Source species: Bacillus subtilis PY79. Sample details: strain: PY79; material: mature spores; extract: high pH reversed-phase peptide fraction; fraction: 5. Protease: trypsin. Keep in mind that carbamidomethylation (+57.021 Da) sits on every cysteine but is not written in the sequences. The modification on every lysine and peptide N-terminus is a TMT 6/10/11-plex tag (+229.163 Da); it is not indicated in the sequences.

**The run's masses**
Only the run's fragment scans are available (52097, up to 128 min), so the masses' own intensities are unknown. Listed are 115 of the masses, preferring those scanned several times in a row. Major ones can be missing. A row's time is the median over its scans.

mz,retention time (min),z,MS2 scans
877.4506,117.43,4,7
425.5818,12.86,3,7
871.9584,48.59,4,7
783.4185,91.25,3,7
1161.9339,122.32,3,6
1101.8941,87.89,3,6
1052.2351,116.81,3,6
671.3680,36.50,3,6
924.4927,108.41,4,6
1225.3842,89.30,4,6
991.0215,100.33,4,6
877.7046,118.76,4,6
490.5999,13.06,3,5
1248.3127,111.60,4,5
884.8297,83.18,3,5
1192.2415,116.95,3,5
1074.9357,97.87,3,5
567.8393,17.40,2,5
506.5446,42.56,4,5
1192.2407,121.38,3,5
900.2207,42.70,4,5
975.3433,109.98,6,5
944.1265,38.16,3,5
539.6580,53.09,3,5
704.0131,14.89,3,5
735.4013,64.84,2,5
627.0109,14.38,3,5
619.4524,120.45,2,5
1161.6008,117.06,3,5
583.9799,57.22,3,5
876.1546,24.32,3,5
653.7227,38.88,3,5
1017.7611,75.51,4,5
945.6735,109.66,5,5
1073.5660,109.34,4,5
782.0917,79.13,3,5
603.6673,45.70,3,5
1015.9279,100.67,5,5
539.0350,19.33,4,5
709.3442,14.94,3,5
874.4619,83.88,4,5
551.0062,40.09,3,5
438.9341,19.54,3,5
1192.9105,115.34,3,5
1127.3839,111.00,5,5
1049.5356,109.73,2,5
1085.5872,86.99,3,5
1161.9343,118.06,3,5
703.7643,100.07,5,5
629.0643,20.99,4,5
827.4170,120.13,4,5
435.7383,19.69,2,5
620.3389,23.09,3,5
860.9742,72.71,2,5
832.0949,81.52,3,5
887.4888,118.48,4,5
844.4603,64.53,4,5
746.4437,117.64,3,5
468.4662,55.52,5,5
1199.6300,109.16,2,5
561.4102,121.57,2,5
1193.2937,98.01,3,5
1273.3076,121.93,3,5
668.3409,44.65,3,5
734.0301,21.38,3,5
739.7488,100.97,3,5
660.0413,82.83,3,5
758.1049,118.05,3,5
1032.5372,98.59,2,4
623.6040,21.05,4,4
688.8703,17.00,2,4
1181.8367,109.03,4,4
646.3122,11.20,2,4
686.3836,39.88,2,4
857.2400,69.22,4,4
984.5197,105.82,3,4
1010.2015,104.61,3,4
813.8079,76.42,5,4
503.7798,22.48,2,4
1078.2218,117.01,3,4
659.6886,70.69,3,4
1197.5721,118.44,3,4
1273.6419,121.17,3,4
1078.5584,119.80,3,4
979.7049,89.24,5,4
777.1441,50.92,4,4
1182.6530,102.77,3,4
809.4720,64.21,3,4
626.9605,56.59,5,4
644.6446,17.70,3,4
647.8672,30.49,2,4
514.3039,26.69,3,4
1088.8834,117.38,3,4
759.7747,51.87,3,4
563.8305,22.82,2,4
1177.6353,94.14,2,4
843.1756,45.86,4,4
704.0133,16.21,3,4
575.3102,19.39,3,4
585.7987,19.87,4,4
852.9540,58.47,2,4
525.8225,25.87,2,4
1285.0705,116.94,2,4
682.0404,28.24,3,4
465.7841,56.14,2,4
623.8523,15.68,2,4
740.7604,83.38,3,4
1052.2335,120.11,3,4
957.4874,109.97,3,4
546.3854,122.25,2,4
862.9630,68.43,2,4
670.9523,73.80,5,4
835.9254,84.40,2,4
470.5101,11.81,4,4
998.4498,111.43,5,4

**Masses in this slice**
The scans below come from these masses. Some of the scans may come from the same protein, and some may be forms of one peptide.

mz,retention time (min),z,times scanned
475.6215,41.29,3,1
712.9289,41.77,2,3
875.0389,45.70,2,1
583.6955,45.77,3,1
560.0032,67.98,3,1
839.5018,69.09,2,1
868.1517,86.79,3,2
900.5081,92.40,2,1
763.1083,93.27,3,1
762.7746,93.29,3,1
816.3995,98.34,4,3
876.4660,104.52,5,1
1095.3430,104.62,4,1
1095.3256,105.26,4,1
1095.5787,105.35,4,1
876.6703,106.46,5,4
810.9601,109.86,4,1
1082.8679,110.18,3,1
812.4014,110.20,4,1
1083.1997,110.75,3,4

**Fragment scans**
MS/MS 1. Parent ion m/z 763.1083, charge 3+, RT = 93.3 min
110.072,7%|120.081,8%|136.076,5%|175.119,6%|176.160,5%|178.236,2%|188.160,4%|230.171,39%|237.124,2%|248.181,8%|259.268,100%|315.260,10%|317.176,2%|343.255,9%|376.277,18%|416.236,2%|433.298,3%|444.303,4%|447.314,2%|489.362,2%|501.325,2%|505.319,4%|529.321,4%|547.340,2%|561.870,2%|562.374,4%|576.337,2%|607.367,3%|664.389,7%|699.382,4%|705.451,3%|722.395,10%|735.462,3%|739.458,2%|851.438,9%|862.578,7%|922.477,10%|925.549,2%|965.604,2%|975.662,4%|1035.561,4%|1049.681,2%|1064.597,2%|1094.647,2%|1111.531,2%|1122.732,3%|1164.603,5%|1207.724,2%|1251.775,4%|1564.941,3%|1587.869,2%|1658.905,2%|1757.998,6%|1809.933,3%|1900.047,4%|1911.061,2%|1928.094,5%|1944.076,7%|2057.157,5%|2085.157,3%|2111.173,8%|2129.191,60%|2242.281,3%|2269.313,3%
Peak annotations: 376.28: y1, 505.32: y2, 862.58: y3, 975.66: y4, 1122.73: y5, 561.87: y5++, 1251.78: y6, 1564.94: y9, 1944.08: y12, 343.26: b1, 444.30: b2, 607.37: b3, 722.40: b4, 851.44: b5, 922.48: b6, 1035.56: b7, 1164.60: b8, 1911.06: b12, 315.26: a1, 120.08: imm F, 136.08: imm Y, 230.17: cleaved tag, 562.37: y5++ 13C
Plausible peptides: {"ITYDEAIEFLKEK picked at isotope +1": "confident"}

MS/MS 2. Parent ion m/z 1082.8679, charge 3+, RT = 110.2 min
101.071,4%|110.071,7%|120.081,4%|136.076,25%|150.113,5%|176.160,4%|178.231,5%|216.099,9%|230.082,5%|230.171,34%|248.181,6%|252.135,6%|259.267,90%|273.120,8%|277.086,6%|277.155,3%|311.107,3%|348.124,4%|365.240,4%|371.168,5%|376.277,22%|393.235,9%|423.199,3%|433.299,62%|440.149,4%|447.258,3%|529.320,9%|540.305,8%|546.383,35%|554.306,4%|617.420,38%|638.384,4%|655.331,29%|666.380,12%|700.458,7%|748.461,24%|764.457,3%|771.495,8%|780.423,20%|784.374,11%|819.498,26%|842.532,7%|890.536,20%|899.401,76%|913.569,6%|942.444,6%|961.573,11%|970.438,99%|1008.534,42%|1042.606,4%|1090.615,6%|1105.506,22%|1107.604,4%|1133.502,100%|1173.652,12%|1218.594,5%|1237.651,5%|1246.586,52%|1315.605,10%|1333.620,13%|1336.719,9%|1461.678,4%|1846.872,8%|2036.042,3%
Peak annotations: 376.28: y1, 433.30: y2, 546.38: y3, 617.42: y4, 748.46: y5, 819.50: y6, 890.54: y7, 961.57: y8, 1090.62: y9, 1237.65: y10, 393.24: b1, 540.31: b2, 655.33: b3, 784.37: b4, 899.40: b5, 970.44: b6, 1133.50: b7, 1246.59: b8, 1333.62: b9, 1461.68: b10, 1846.87: b14, 1173.65: y10-CH4SO, 1336.72: y11-CH4SO, 1315.61: b9-H2O, 365.24: a1, 942.44: a6, 1105.51: a7, 1218.59: a8, 216.10: int. SQ, 273.12: int. QSG, 277.09: int. M[Oxidation]E, 277.16: int. YL, 311.11: int. YM[Oxidation], 348.12: int. M[Oxidation]EA, 440.15: int. YM[Oxidation]E, 101.07: imm Q, 120.08: imm F, 136.08: imm Y, 230.17: cleaved tag
Plausible peptides: {"YFDEDAYLSQSGQLYM[Oxidation]EAAAMALGK": "confident"}

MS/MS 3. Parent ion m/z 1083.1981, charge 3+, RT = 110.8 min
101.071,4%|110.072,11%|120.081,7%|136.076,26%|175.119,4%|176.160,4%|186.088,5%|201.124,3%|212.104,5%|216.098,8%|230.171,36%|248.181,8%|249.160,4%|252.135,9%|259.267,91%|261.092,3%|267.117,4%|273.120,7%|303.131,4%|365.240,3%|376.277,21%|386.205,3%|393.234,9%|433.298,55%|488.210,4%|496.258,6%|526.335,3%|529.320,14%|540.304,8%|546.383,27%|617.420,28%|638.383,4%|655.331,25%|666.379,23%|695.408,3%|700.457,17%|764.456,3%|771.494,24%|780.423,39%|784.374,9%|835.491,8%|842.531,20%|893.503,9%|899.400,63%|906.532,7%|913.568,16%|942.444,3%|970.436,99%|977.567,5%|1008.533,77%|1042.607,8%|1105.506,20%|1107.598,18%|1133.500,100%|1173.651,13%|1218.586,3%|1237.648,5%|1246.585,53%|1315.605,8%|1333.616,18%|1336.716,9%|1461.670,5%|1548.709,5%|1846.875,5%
Peak annotations: 376.28: y1, 433.30: y2, 546.38: y3, 617.42: y4, 764.46: y5, 835.49: y6, 906.53: y7, 977.57: y8, 1237.65: y10, 393.23: b1, 540.30: b2, 655.33: b3, 784.37: b4, 899.40: b5, 970.44: b6, 1133.50: b7, 1246.59: b8, 1333.62: b9, 1461.67: b10, 1548.71: b11, 1846.88: b14, 700.46: y5-CH4SO, 771.49: y6-CH4SO, 842.53: y7-CH4SO, 913.57: y8-CH4SO, 1042.61: y9-CH4SO, 1173.65: y10-CH4SO, 1336.72: y11-CH4SO, 1315.61: b9-H2O, 365.24: a1, 942.44: a6, 1105.51: a7, 1218.59: a8, 186.09: int. GQ, 201.12: int. LS, 216.10: int. SQ, 261.09: int. ME, 273.12: int. QSG, 303.13: int. SQS, 386.21: int. SGQL, 101.07: imm Q, 120.08: imm F, 136.08: imm Y, 230.17: cleaved tag
Plausible peptides: {"YFDEDAYLSQSGQLYMEAAAM[Oxidation]ALGK picked at isotope +1": "confident"}

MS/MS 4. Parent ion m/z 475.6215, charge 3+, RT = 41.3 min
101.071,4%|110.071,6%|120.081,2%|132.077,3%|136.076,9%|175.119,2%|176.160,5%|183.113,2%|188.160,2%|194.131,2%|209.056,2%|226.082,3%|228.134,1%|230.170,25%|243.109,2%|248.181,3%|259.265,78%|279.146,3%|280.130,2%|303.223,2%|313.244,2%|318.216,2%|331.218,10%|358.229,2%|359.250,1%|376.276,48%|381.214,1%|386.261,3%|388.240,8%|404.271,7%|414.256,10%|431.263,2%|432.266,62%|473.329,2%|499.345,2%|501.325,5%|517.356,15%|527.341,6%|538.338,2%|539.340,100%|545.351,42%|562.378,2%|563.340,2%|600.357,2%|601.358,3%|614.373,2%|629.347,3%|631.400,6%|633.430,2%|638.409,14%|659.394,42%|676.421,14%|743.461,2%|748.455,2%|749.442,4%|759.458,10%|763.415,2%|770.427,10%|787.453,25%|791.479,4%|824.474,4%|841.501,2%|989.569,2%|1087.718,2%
Peak annotations: 376.28: y1, 539.34: y2, 638.41: y3, 331.22: b1, 432.27: b2, 545.35: b3, 659.39: b4, 787.45: b5, 359.25: y1-NH3, 748.46: y4-H2O, 749.44: y4-NH3, 414.26: b2-H2O, 527.34: b3-H2O, 770.43: b5-NH3, 303.22: a1, 404.27: a2, 517.36: a3, 631.40: a4, 759.46: a5, 228.13: int. IN, 243.11: int. NQ, 101.07: imm Q, 136.08: imm Y, 230.17: cleaved tag
Plausible peptides: {"TTINQVYK": "confident"}

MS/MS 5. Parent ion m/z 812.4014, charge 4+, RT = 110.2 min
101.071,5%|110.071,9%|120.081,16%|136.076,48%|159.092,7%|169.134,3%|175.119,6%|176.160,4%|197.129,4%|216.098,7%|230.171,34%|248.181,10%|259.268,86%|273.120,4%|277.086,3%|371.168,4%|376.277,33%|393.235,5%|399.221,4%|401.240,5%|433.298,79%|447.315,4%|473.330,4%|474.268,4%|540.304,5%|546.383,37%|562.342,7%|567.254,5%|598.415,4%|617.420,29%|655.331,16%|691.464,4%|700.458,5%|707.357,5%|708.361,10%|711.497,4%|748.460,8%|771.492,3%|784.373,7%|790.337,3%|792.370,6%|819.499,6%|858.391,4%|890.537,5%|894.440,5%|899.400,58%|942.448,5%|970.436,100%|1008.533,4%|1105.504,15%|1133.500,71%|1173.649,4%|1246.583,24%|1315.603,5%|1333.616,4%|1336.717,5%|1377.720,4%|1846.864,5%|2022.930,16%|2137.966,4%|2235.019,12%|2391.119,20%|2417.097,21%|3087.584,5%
The same neutral mass as scan 2, in a different charge state and at about the same time. Recurring here: that scan's b14, y1, y2, y3, y4, y5, y6 and y7.
Peak annotations: 376.28: y1, 433.30: y2, 546.38: y3, 617.42: y4, 748.46: y5, 819.50: y6, 890.54: y7, 393.24: b1, 540.30: b2, 655.33: b3, 784.37: b4, 899.40: b5, 970.44: b6, 1133.50: b7, 1246.58: b8, 1333.62: b9, 1846.86: b14, 1173.65: y10-CH4SO, 1336.72: y11-CH4SO, 1315.60: b9-H2O, 942.45: a6, 1105.50: a7, 216.10: int. SQ, 273.12: int. QSG, 277.09: int. M[Oxidation]E, 101.07: imm Q, 120.08: imm F, 136.08: imm Y, 230.17: cleaved tag
Plausible peptides: {"YFDEDAYLSQSGQLYM[Oxidation]EAAAMALGK": "confident"}

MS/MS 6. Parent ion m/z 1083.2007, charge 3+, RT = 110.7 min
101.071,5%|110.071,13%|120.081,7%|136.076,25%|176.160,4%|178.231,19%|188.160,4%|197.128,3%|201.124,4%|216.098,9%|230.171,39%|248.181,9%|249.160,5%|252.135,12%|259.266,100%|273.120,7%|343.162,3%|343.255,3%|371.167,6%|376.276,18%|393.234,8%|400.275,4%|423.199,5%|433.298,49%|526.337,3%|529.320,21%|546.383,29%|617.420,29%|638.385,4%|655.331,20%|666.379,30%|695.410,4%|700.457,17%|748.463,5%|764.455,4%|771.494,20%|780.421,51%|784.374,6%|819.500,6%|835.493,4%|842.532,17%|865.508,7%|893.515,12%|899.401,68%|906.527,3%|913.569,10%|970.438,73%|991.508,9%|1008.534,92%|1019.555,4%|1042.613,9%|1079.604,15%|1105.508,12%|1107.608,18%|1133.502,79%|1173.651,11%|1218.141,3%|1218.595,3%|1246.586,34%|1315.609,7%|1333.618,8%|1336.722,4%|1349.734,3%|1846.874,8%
Peak annotations: 376.28: y1, 433.30: y2, 546.38: y3, 617.42: y4, 764.46: y5, 835.49: y6, 906.53: y7, 393.23: b1, 655.33: b3, 784.37: b4, 899.40: b5, 970.44: b6, 1133.50: b7, 1246.59: b8, 1333.62: b9, 1846.87: b14, 700.46: y5-CH4SO, 771.49: y6-CH4SO, 842.53: y7-CH4SO, 913.57: y8-CH4SO, 1042.61: y9-CH4SO, 1173.65: y10-CH4SO, 1336.72: y11-CH4SO, 1315.61: b9-H2O, 1105.51: a7, 1218.60: a8, 201.12: int. LS, 216.10: int. SQ, 273.12: int. QSG, 343.16: int. EAAA, 101.07: imm Q, 120.08: imm F, 136.08: imm Y, 230.17: cleaved tag
Plausible peptides: {"YFDEDAYLSQSGQLYMEAAAM[Oxidation]ALGK picked at isotope +1": "fairly confident", "YFDEDAYLSQSGQLYM[Oxidation]EAAAMALGK picked at isotope +1": "doubtful"}

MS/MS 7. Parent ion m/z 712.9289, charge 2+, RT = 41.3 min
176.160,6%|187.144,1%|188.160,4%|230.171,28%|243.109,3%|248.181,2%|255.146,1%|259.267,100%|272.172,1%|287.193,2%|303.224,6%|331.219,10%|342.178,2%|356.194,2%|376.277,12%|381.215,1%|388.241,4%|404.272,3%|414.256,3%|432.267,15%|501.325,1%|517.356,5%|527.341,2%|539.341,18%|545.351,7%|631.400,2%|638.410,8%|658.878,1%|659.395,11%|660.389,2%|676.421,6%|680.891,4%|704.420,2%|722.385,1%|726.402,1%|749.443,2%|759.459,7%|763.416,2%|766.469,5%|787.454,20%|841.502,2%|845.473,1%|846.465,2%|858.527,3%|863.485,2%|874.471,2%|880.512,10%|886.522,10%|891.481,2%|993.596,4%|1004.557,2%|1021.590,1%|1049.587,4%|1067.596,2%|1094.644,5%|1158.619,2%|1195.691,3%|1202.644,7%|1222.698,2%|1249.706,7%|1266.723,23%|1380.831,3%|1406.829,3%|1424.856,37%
Same neutral mass as scan 4, at another charge and at about the same time. Shared peaks include that scan's b1, b2, b3, b4, b5, y1, y2 and y3.
Peak annotations: 376.28: y1, 539.34: y2, 638.41: y3, 766.47: y4, 880.51: y5, 993.60: y6, 1094.64: y7, 331.22: b1, 432.27: b2, 545.35: b3, 659.40: b4, 787.45: b5, 886.52: b6, 1049.59: b7, 749.44: y4-NH3, 863.49: y5-NH3, 414.26: b2-H2O, 527.34: b3-H2O, 303.22: a1, 404.27: a2, 517.36: a3, 631.40: a4, 759.46: a5, 858.53: a6, 1021.59: a7, 704.42: precursor-NH3++, 1424.86: precursor, 342.18: int. NQV, 356.19: int. INQ, 230.17: cleaved tag
Plausible peptides: {"TTINQVYK": "confident"}

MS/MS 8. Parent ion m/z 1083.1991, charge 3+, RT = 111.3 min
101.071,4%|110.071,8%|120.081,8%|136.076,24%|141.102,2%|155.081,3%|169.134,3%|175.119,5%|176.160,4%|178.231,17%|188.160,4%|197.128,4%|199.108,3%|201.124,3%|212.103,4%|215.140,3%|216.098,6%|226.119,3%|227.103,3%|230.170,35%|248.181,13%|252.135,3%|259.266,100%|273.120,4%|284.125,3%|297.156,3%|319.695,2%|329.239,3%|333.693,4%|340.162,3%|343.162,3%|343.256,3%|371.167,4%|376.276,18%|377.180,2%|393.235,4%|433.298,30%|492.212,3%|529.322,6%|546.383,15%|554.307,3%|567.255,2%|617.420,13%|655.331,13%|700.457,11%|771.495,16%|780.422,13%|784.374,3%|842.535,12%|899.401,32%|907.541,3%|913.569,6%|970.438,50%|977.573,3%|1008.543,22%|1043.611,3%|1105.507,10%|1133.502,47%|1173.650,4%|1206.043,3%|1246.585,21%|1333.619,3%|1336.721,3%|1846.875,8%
Peak annotations: 376.28: y1, 433.30: y2, 546.38: y3, 617.42: y4, 977.57: y8, 393.24: b1, 655.33: b3, 784.37: b4, 899.40: b5, 970.44: b6, 1133.50: b7, 1246.59: b8, 1333.62: b9, 1846.88: b14, 700.46: y5-CH4SO, 771.50: y6-CH4SO, 842.54: y7-CH4SO, 913.57: y8-CH4SO, 1173.65: y10-CH4SO, 1336.72: y11-CH4SO, 1105.51: a7, 201.12: int. LS, 216.10: int. SQ, 273.12: int. QSG, 343.16: int. EAAA, 101.07: imm Q, 120.08: imm F, 136.08: imm Y, 230.17: cleaved tag
Plausible peptides: {"YFDEDAYLSQSGQLYMEAAAM[Oxidation]ALGK picked at isotope +1": "fairly confident", "YFDEDAYLSQSGQLYM[Oxidation]EAAAMALGK picked at isotope +1": "doubtful"}

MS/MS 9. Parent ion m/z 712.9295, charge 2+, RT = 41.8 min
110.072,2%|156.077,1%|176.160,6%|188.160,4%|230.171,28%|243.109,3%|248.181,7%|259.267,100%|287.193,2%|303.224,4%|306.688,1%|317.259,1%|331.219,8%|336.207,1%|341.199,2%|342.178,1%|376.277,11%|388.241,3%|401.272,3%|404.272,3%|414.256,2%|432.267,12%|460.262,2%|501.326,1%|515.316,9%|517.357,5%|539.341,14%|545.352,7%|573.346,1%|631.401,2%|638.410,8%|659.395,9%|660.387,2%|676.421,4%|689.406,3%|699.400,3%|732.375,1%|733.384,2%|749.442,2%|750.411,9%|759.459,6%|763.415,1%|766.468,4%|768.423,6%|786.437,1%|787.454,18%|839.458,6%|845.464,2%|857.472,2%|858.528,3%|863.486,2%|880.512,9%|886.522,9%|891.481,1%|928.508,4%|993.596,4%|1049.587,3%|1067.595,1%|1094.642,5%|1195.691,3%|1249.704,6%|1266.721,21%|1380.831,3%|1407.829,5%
The same precursor as scan 7. Recurring here: scan 7's b7, y1, y2, y3, y4, y5, y6 and y7.
Peak annotations: 376.28: y1, 539.34: y2, 638.41: y3, 766.47: y4, 880.51: y5, 993.60: y6, 1094.64: y7, 331.22: b1, 432.27: b2, 545.35: b3, 659.40: b4, 787.45: b5, 886.52: b6, 1049.59: b7, 749.44: y4-NH3, 863.49: y5-NH3, 414.26: b2-H2O, 303.22: a1, 404.27: a2, 517.36: a3, 631.40: a4, 759.46: a5, 858.53: a6, 342.18: int. NQV, 230.17: cleaved tag
Plausible peptides: {"TTINQVYK": "confident"}

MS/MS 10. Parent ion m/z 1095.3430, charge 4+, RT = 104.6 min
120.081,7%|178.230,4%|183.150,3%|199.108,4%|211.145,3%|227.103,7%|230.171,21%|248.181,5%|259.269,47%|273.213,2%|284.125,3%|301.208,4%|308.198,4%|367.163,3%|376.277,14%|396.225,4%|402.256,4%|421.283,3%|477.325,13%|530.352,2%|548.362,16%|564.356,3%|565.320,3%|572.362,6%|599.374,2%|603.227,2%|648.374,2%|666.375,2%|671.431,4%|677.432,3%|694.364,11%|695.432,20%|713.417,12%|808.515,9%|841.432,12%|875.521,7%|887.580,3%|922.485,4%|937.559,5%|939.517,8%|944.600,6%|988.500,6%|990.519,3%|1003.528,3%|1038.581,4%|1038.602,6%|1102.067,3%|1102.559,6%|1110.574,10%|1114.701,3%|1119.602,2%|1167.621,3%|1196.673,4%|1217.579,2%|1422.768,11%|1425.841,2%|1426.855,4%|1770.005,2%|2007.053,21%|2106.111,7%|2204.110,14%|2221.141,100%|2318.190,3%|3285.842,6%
Peak annotations: 376.28: y1, 477.33: y2, 548.36: y3, 695.43: y4, 808.52: y5, 937.56: y6, 1038.60: y7, 1196.67: y9, 1422.77: y11, 301.21: b1, 402.26: b2, 565.32: b3, 694.36: b4, 841.43: b5, 988.50: b6, 1003.53: b13++, 1110.57: b15++, 530.35: y3-H2O, 1102.07: b15-NH3++, 273.21: a1, 284.13: int. PEG, 308.20: int. PPI, 421.28: int. PPIL, 572.36: int. KVD, 671.43: int. VKVD, 120.08: imm F, 230.17: cleaved tag, 1102.56: b15-NH3++ 13C
Plausible peptides: {"ATYEFFNNEGFVKVDPPILTGSAPEGTTELFATK": "fairly confident"}

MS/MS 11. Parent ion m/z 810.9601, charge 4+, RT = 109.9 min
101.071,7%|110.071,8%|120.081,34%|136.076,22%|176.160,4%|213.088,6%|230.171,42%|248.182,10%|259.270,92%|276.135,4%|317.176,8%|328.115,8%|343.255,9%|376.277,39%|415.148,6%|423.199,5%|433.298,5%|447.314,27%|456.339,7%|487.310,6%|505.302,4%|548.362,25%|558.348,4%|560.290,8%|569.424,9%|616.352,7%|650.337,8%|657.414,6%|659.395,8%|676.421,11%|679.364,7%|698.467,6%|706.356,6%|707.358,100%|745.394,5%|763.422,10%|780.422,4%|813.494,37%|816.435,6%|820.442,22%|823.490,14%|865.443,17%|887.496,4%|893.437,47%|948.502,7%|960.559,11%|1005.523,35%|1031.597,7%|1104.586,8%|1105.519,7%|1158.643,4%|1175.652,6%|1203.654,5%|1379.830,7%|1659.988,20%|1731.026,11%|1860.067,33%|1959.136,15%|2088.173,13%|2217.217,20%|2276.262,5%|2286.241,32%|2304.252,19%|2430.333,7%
Peak annotations: 376.28: y1, 447.31: y2, 548.36: y3, 676.42: y4, 823.49: y5, 560.29: b4, 707.36: b5, 820.44: b6, 948.50: b7, 1005.52: b8, 1104.59: b9, 1203.65: b10, 1659.99: b12, 1731.03: b13, 1860.07: b14, 1959.14: b15, 2088.17: b16, 2217.22: b17, 2304.25: b18, 659.40: y4-NH3, 2286.24: b18-H2O, 679.36: a5, 2276.26: a18, 276.14: int. FQ, 558.35: int. KAE, 657.41: int. VKAE, 101.07: imm Q, 120.08: imm F, 230.17: cleaved tag
Plausible peptides: {"DGTGFIQGVVVKAEVEESIFQTAK picked at isotope +1": "confident"}

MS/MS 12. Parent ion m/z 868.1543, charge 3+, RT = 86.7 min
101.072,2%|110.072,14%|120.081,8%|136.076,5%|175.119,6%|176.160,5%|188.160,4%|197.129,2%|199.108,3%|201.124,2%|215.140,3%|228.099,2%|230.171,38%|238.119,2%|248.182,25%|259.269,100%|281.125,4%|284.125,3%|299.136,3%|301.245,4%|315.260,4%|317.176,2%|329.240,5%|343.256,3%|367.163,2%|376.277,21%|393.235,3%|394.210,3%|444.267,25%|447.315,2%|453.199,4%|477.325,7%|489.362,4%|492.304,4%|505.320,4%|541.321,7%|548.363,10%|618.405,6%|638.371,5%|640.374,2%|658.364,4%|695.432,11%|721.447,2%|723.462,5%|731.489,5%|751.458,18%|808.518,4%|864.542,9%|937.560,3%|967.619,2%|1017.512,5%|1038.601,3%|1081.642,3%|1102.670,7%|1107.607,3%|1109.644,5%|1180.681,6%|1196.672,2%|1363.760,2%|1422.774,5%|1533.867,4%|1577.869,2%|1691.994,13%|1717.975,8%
Compared with scan 10, this peptide measures about 1775.90 Da lighter. Shared peaks include scan 10's y2, y3, y4, y5, y6, y7, y9 and y11.
Peak annotations: 376.28: y1, 477.33: y2, 548.36: y3, 695.43: y4, 808.52: y5, 937.56: y6, 1038.60: y7, 1196.67: y9, 1422.77: y11, 329.24: b1, 444.27: b2, 541.32: b3, 638.37: b4, 751.46: b5, 864.54: b6, 1109.64: b9, 1180.68: b10, 301.25: a1, 723.46: a5, 284.13: int. PEG, 120.08: imm F, 230.17: cleaved tag
Plausible peptides: {"VDPPILTGSAPEGTTELFATK": "confident"}

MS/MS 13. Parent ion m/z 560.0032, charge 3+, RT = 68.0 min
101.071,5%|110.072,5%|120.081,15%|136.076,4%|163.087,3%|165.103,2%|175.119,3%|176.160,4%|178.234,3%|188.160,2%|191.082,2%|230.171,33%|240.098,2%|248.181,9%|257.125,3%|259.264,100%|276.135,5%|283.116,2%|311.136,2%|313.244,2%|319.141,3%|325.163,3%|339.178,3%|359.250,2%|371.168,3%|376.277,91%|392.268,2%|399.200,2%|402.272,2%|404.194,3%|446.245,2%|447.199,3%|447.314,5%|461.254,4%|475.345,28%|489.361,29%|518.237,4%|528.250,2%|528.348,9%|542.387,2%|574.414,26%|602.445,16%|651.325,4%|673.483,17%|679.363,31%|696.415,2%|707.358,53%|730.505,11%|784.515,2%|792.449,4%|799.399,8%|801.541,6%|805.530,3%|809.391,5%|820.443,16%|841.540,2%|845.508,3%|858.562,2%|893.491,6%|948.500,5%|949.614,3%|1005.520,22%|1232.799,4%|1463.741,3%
Peak annotations: 376.28: y1, 475.35: y2, 574.41: y3, 673.48: y4, 730.51: y5, 858.56: y6, 707.36: b5, 820.44: b6, 948.50: b7, 1005.52: b8, 359.25: y1-NH3, 841.54: y6-NH3, 679.36: a5, 792.45: a6, 101.07: imm Q, 120.08: imm F, 230.17: cleaved tag
Plausible peptides: {"DGTGFIQGVVVK": "confident"}

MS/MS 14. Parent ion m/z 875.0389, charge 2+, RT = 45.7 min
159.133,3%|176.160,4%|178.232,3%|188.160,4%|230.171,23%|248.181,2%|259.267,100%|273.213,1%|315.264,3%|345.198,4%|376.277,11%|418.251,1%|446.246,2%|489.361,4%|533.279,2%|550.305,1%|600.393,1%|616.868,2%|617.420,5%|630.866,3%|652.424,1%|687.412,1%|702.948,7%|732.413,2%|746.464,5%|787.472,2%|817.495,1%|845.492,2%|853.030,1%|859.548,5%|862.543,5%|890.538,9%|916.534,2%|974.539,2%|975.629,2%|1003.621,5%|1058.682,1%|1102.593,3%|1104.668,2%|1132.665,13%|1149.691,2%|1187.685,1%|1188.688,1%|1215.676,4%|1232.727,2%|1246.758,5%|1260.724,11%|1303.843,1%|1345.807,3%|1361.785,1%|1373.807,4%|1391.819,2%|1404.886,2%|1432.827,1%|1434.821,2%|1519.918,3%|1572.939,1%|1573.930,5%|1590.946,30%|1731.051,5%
Peak annotations: 376.28: y1, 489.36: y2, 617.42: y3, 746.46: y4, 859.55: y5, 1303.84: y7, 652.42: y7++, 1404.89: y8, 702.95: y8++, 345.20: b1, 446.25: b2, 533.28: b3, 890.54: b4, 1003.62: b5, 1132.67: b6, 1260.72: b7, 630.87: b7++, 1373.81: b8, 687.41: b8++, 600.39: y3-NH3, 418.25: a2, 862.54: a4, 975.63: a5, 1104.67: a6, 1232.73: a7, 1345.81: a8, 230.17: cleaved tag
Plausible peptides: {"DTSKLEQIK": "confident"}

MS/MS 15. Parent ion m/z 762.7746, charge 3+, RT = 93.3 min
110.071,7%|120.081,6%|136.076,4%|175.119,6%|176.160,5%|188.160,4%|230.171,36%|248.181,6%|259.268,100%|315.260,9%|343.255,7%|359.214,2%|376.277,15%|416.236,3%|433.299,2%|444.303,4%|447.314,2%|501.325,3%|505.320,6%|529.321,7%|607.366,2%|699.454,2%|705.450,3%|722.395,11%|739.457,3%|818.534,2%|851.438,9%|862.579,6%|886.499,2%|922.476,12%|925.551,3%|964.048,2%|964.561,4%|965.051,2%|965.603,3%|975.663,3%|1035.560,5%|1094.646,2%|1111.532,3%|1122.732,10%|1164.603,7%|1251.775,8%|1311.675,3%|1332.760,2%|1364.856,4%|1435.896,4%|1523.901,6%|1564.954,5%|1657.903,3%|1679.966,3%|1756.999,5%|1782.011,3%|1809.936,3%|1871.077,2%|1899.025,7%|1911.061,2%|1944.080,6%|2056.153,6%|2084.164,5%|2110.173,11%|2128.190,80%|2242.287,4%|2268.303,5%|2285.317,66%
Peak annotations: 376.28: y1, 505.32: y2, 862.58: y3, 975.66: y4, 1122.73: y5, 1251.78: y6, 1364.86: y7, 1435.90: y8, 1564.95: y9, 1679.97: y10, 1944.08: y12, 343.26: b1, 444.30: b2, 607.37: b3, 722.40: b4, 851.44: b5, 922.48: b6, 1035.56: b7, 1164.60: b8, 1311.68: b9, 1782.01: b11, 1911.06: b12, 315.26: a1, 120.08: imm F, 136.08: imm Y, 230.17: cleaved tag
Plausible peptides: {"ITYDEAIEFLKEK": "confident"}

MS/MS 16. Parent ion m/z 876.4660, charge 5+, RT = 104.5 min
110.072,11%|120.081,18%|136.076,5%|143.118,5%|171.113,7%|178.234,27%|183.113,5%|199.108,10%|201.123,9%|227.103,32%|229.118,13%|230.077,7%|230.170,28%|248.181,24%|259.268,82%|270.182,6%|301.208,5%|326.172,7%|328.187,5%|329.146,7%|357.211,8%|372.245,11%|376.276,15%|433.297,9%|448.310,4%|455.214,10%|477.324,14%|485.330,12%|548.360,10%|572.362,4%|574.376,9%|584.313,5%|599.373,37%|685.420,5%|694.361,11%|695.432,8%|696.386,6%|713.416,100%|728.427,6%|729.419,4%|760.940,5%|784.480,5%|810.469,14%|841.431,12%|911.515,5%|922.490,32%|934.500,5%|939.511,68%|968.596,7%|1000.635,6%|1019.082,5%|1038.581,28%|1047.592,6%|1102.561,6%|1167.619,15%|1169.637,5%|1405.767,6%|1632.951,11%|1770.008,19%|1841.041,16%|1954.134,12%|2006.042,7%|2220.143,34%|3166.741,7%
The same neutral mass as scan 10, in a different charge state and at about the same time. Recurring here: that scan's b1, b4, b5, y1, y2, y3 and y4.
Peak annotations: 376.28: y1, 477.32: y2, 548.36: y3, 695.43: y4, 301.21: b1, 694.36: b4, 841.43: b5, 2006.04: b13, 2220.14: b15, 120.08: imm F, 136.08: imm Y, 230.17: cleaved tag
Plausible peptides: {"ATYEFFNNEGFVKVDPPILTGSAPEGTTELFATK": "fairly confident"}

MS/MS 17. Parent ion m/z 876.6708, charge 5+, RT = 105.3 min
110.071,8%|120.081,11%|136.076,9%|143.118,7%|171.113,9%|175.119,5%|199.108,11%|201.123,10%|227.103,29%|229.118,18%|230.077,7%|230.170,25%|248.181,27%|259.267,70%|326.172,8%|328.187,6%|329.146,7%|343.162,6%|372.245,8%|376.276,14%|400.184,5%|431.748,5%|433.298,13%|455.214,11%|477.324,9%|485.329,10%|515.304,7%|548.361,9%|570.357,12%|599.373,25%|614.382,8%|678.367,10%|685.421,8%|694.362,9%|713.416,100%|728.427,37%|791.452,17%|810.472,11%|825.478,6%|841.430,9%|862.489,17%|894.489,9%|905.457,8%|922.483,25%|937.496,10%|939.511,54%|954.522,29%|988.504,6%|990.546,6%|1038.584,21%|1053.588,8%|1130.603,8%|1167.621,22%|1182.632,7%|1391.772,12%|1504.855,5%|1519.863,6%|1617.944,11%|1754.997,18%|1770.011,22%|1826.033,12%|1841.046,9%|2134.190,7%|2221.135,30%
Peak annotations: 376.28: y1, 477.32: y2, 548.36: y3, 694.36: b4, 841.43: b5, 988.50: b6, 120.08: imm F, 136.08: imm Y, 230.17: cleaved tag
Plausible peptides: {"ATYEFFNNEGFVKVDPPILTGSAPEGTTELFATK picked at isotope +1": "doubtful", "ATYEFFNN[Deamidated]EGFVKVDPPILTGSAPEGTTELFATK": "doubtful", "ATYEFFN[Deamidated]NEGFVKVDPPILTGSAPEGTTELFATK": "doubtful"}

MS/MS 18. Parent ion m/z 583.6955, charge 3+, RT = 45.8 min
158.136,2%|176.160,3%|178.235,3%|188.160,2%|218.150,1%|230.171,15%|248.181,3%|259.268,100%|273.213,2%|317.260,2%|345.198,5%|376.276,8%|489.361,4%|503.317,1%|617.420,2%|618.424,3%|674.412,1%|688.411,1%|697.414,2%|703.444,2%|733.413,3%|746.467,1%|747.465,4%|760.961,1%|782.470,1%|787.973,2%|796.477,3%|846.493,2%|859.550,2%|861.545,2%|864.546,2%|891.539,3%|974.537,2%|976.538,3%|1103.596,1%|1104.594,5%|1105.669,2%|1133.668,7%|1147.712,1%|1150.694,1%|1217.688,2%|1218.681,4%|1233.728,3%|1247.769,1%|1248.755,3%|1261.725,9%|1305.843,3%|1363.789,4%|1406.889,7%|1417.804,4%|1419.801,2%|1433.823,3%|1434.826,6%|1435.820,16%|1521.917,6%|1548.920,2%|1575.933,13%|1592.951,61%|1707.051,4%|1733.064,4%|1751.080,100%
Same neutral mass as scan 14, at another charge and at about the same time. Recurring here: scan 14's b1, y1, y2, y3, y4 and y5.
Peak annotations: 376.28: y1, 489.36: y2, 617.42: y3, 746.47: y4, 859.55: y5, 345.20: b1, 230.17: cleaved tag
Plausible peptides: {"DTSKLEQIK": "fairly confident"}

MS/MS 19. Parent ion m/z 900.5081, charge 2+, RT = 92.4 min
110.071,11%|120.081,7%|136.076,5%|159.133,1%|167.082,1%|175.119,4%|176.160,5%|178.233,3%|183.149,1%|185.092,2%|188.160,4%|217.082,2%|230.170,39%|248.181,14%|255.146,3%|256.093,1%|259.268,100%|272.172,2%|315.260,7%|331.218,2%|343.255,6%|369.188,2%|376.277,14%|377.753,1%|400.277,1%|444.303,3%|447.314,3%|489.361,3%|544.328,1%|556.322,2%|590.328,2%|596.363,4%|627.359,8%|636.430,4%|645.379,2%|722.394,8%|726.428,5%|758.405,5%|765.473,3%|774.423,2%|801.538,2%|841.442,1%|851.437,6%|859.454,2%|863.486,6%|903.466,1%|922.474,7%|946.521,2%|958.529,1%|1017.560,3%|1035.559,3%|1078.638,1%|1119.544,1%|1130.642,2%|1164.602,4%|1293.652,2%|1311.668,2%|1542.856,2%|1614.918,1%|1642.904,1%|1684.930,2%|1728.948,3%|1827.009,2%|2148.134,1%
Relative to scan 15, this peptide measures about 486.30 Da lighter. The peaks in common include that scan's b2, b4, b5, b6, b7, b8, b9 and y1. Shifted by that mass: that scan's y4 to 489.36 (y2 here), y5 to 636.43 (y3 here), y6 to 765.47 (y4 here), y9 to 1078.64 (y7 here).
Peak annotations: 376.28: y1, 489.36: y2, 636.43: y3, 765.47: y4, 1078.64: y7, 343.26: b1, 444.30: b2, 722.39: b4, 851.44: b5, 922.47: b6, 1035.56: b7, 1164.60: b8, 1311.67: b9, 1293.65: b9-H2O, 315.26: a1, 120.08: imm F, 136.08: imm Y, 230.17: cleaved tag
Plausible peptides: {"ITYDEAIEFLK": "fairly confident"}

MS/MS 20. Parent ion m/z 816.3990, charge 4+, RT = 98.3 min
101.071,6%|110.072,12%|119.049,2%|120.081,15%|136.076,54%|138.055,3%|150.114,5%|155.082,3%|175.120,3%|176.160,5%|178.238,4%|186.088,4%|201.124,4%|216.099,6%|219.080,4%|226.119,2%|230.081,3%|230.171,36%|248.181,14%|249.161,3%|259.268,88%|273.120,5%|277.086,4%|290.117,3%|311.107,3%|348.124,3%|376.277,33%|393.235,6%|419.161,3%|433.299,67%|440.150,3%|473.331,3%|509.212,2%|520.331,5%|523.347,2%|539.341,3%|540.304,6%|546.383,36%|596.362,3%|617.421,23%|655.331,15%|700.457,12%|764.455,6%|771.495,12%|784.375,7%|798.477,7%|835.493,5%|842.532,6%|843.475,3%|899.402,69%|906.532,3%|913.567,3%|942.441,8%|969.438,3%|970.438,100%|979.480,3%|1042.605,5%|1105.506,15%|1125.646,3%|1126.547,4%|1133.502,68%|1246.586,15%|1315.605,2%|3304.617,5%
Against scan 2, the neutral mass is about 15.99 Da heavier. Recurring here: that scan's b5, b6, b7, b8, y1, y2, y3 and y4. Moved by the same mass: that scan's y5 to 764.46, y6 to 835.49, y7 to 906.53.
Peak annotations: 376.28: y1, 433.30: y2, 546.38: y3, 617.42: y4, 764.46: y5, 835.49: y6, 906.53: y7, 393.24: b1, 540.30: b2, 655.33: b3, 784.38: b4, 899.40: b5, 970.44: b6, 1133.50: b7, 1246.59: b8, 700.46: y5-CH4SO, 771.50: y6-CH4SO, 842.53: y7-CH4SO, 913.57: y8-CH4SO, 1315.61: b9-H2O, 942.44: a6, 1105.51: a7, 186.09: int. GQ, 201.12: int. LS, 216.10: int. SQ, 219.08: int. AM[Oxidation], 273.12: int. QSG, 277.09: int. M[Oxidation]E, 290.12: int. AAM[Oxidation], 311.11: int. YM[Oxidation], 348.12: int. M[Oxidation]EA, 419.16: int. M[Oxidation]EAA, 440.15: int. YM[Oxidation]E, 101.07: imm Q, 120.08: imm F, 136.08: imm Y, 230.17: cleaved tag
Plausible peptides: {"YFDEDAYLSQSGQLYM[Oxidation]EAAAM[Oxidation]ALGK": "confident"}

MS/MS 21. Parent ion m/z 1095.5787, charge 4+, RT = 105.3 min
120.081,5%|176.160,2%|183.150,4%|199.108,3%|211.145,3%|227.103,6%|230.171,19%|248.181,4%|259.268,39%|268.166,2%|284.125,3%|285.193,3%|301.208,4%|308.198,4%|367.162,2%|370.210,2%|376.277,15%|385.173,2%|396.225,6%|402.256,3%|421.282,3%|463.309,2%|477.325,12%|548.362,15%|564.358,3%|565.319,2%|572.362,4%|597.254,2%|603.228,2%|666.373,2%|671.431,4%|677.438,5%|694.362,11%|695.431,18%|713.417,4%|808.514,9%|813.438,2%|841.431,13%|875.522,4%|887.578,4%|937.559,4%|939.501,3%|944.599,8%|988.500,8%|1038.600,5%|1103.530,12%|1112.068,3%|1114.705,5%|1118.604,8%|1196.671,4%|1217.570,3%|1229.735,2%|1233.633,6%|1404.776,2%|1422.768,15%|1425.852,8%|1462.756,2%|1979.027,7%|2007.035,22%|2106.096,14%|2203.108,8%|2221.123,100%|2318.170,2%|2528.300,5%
Relative to scan 10, the neutral mass is about 0.94 Da heavier. The peaks in common include that scan's y2, y3, y4, y5, y6, y7, y9 and y11.
Peak annotations: 376.28: y1, 477.33: y2, 548.36: y3, 695.43: y4, 808.51: y5, 937.56: y6, 1038.60: y7, 1196.67: y9, 1422.77: y11, 301.21: b1, 402.26: b2, 565.32: b3, 694.36: b4, 841.43: b5, 988.50: b6, 1103.53: b7, 1217.57: b8, 2007.04: b13, 2106.10: b14, 2221.12: b15, 2318.17: b16, 2528.30: b18, 2203.11: b15-H2O, 813.44: a5, 1979.03: a13, 183.15: int. PI-CO, 199.11: int. PE-CO, 211.15: int. PI, 227.10: int. PE, 284.13: int. PEG, 308.20: int. PPI, 385.17: int. SAPE, 421.28: int. PPIL, 572.36: int. KVD, 671.43: int. VKVD, 120.08: imm F, 230.17: cleaved tag
Plausible peptides: {"ATYEFFN[Deamidated]NEGFVKVDPPILTGSAPEGTTELFATK": "fairly confident"}

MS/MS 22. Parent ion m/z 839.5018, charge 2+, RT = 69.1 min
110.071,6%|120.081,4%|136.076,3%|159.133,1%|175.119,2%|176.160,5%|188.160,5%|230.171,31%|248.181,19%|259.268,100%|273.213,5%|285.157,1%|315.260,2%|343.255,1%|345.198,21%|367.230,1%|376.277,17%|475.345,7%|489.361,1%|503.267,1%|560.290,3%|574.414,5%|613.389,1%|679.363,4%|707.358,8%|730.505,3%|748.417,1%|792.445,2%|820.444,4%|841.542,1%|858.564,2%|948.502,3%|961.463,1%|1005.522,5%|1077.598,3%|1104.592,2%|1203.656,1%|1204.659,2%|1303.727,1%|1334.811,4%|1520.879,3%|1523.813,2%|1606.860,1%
Same neutral mass as scan 13, at another charge. Shared peaks include scan 13's b6, b7, b8, y1, y2, y3, y5 and y6.
Peak annotations: 376.28: y1, 475.35: y2, 574.41: y3, 730.51: y5, 858.56: y6, 345.20: b1, 503.27: b3, 560.29: b4, 707.36: b5, 820.44: b6, 948.50: b7, 1005.52: b8, 1104.59: b9, 1203.66: b10, 841.54: y6-NH3, 679.36: a5, 792.45: a6, 285.16: int. QGV, 120.08: imm F, 230.17: cleaved tag, 1204.66: b10 13C
Plausible peptides: {"DGTGFIQGVVVK": "confident"}

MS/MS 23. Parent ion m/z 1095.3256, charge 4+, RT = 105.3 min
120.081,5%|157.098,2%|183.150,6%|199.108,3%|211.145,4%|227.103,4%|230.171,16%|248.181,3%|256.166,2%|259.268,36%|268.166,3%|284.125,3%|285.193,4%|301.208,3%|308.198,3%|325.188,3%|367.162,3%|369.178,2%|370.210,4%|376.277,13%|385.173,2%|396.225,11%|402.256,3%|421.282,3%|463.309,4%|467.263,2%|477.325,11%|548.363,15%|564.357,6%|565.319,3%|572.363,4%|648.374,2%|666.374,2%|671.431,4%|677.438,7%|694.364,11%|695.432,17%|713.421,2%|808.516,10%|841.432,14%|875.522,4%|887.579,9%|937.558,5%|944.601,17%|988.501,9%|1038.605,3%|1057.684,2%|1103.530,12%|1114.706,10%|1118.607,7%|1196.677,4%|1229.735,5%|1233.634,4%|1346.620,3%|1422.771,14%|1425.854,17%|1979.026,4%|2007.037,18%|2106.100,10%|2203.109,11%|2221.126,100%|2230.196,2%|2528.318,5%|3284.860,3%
Same neutral mass as scan 16, in a different charge state. Shared peaks include that scan's b1, b4, b5, y1, y2, y3 and y4.
Peak annotations: 376.28: y1, 477.33: y2, 548.36: y3, 695.43: y4, 808.52: y5, 937.56: y6, 1038.61: y7, 1196.68: y9, 1422.77: y11, 301.21: b1, 402.26: b2, 565.32: b3, 694.36: b4, 841.43: b5, 988.50: b6, 2203.11: b15-NH3, 284.13: int. PEG, 308.20: int. PPI, 385.17: int. SAPE, 421.28: int. PPIL, 572.36: int. KVD, 671.43: int. VKVD, 120.08: imm F, 230.17: cleaved tag
Plausible peptides: {"ATYEFFNNEGFVKVDPPILTGSAPEGTTELFATK": "fairly confident"}

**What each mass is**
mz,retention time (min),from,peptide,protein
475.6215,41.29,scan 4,TTINQVYK,asnS
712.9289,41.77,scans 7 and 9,TTINQVYK,asnS
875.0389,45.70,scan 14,DTSKLEQIK,asnS
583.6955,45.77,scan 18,DTSKLEQIK,asnS
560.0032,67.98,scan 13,DGTGFIQGVVVK,asnS
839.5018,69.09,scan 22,DGTGFIQGVVVK,asnS
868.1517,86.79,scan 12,VDPPILTGSAPEGTTELFATK,asnS
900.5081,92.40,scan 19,ITYDEAIEFLK,asnS
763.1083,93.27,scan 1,ITYDEAIEFLKEK picked at isotope +1,asnS
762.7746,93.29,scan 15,ITYDEAIEFLKEK,asnS
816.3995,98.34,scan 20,YFDEDAYLSQSGQLYM[Oxidation]EAAAM[Oxidation]ALGK,asnS
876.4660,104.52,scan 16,ATYEFFNNEGFVKVDPPILTGSAPEGTTELFATK,asnS
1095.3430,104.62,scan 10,ATYEFFNNEGFVKVDPPILTGSAPEGTTELFATK,asnS
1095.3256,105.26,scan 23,ATYEFFNNEGFVKVDPPILTGSAPEGTTELFATK,asnS
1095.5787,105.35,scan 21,ATYEFFN[Deamidated]NEGFVKVDPPILTGSAPEGTTELFATK,asnS
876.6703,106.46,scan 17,ATYEFFNNEGFVKVDPPILTGSAPEGTTELFATK picked at isotope +1 (only a guess),"asnS, if the peptide is right"
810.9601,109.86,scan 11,DGTGFIQGVVVKAEVEESIFQTAK picked at isotope +1,asnS
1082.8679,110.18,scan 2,YFDEDAYLSQSGQLYM[Oxidation]EAAAMALGK,asnS
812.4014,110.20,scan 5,YFDEDAYLSQSGQLYM[Oxidation]EAAAMALGK,asnS
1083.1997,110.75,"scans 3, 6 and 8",YFDEDAYLSQSGQLYMEAAAM[Oxidation]ALGK picked at isotope +1,asnS

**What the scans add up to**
- Scans 1, 2, 3, 4, 5, 6, 7, 8, 9, 10, 11, 12, 13, 14, 15, 16, 18, 19, 20, 21, 22 and 23: 9 peptides of Asparagine--tRNA ligase (asnS, P39772). These scans cover residues 3-10, 38-61, 139-197, 263-271 and 277-289 of its 430 residues. Scan 17 may belong here too.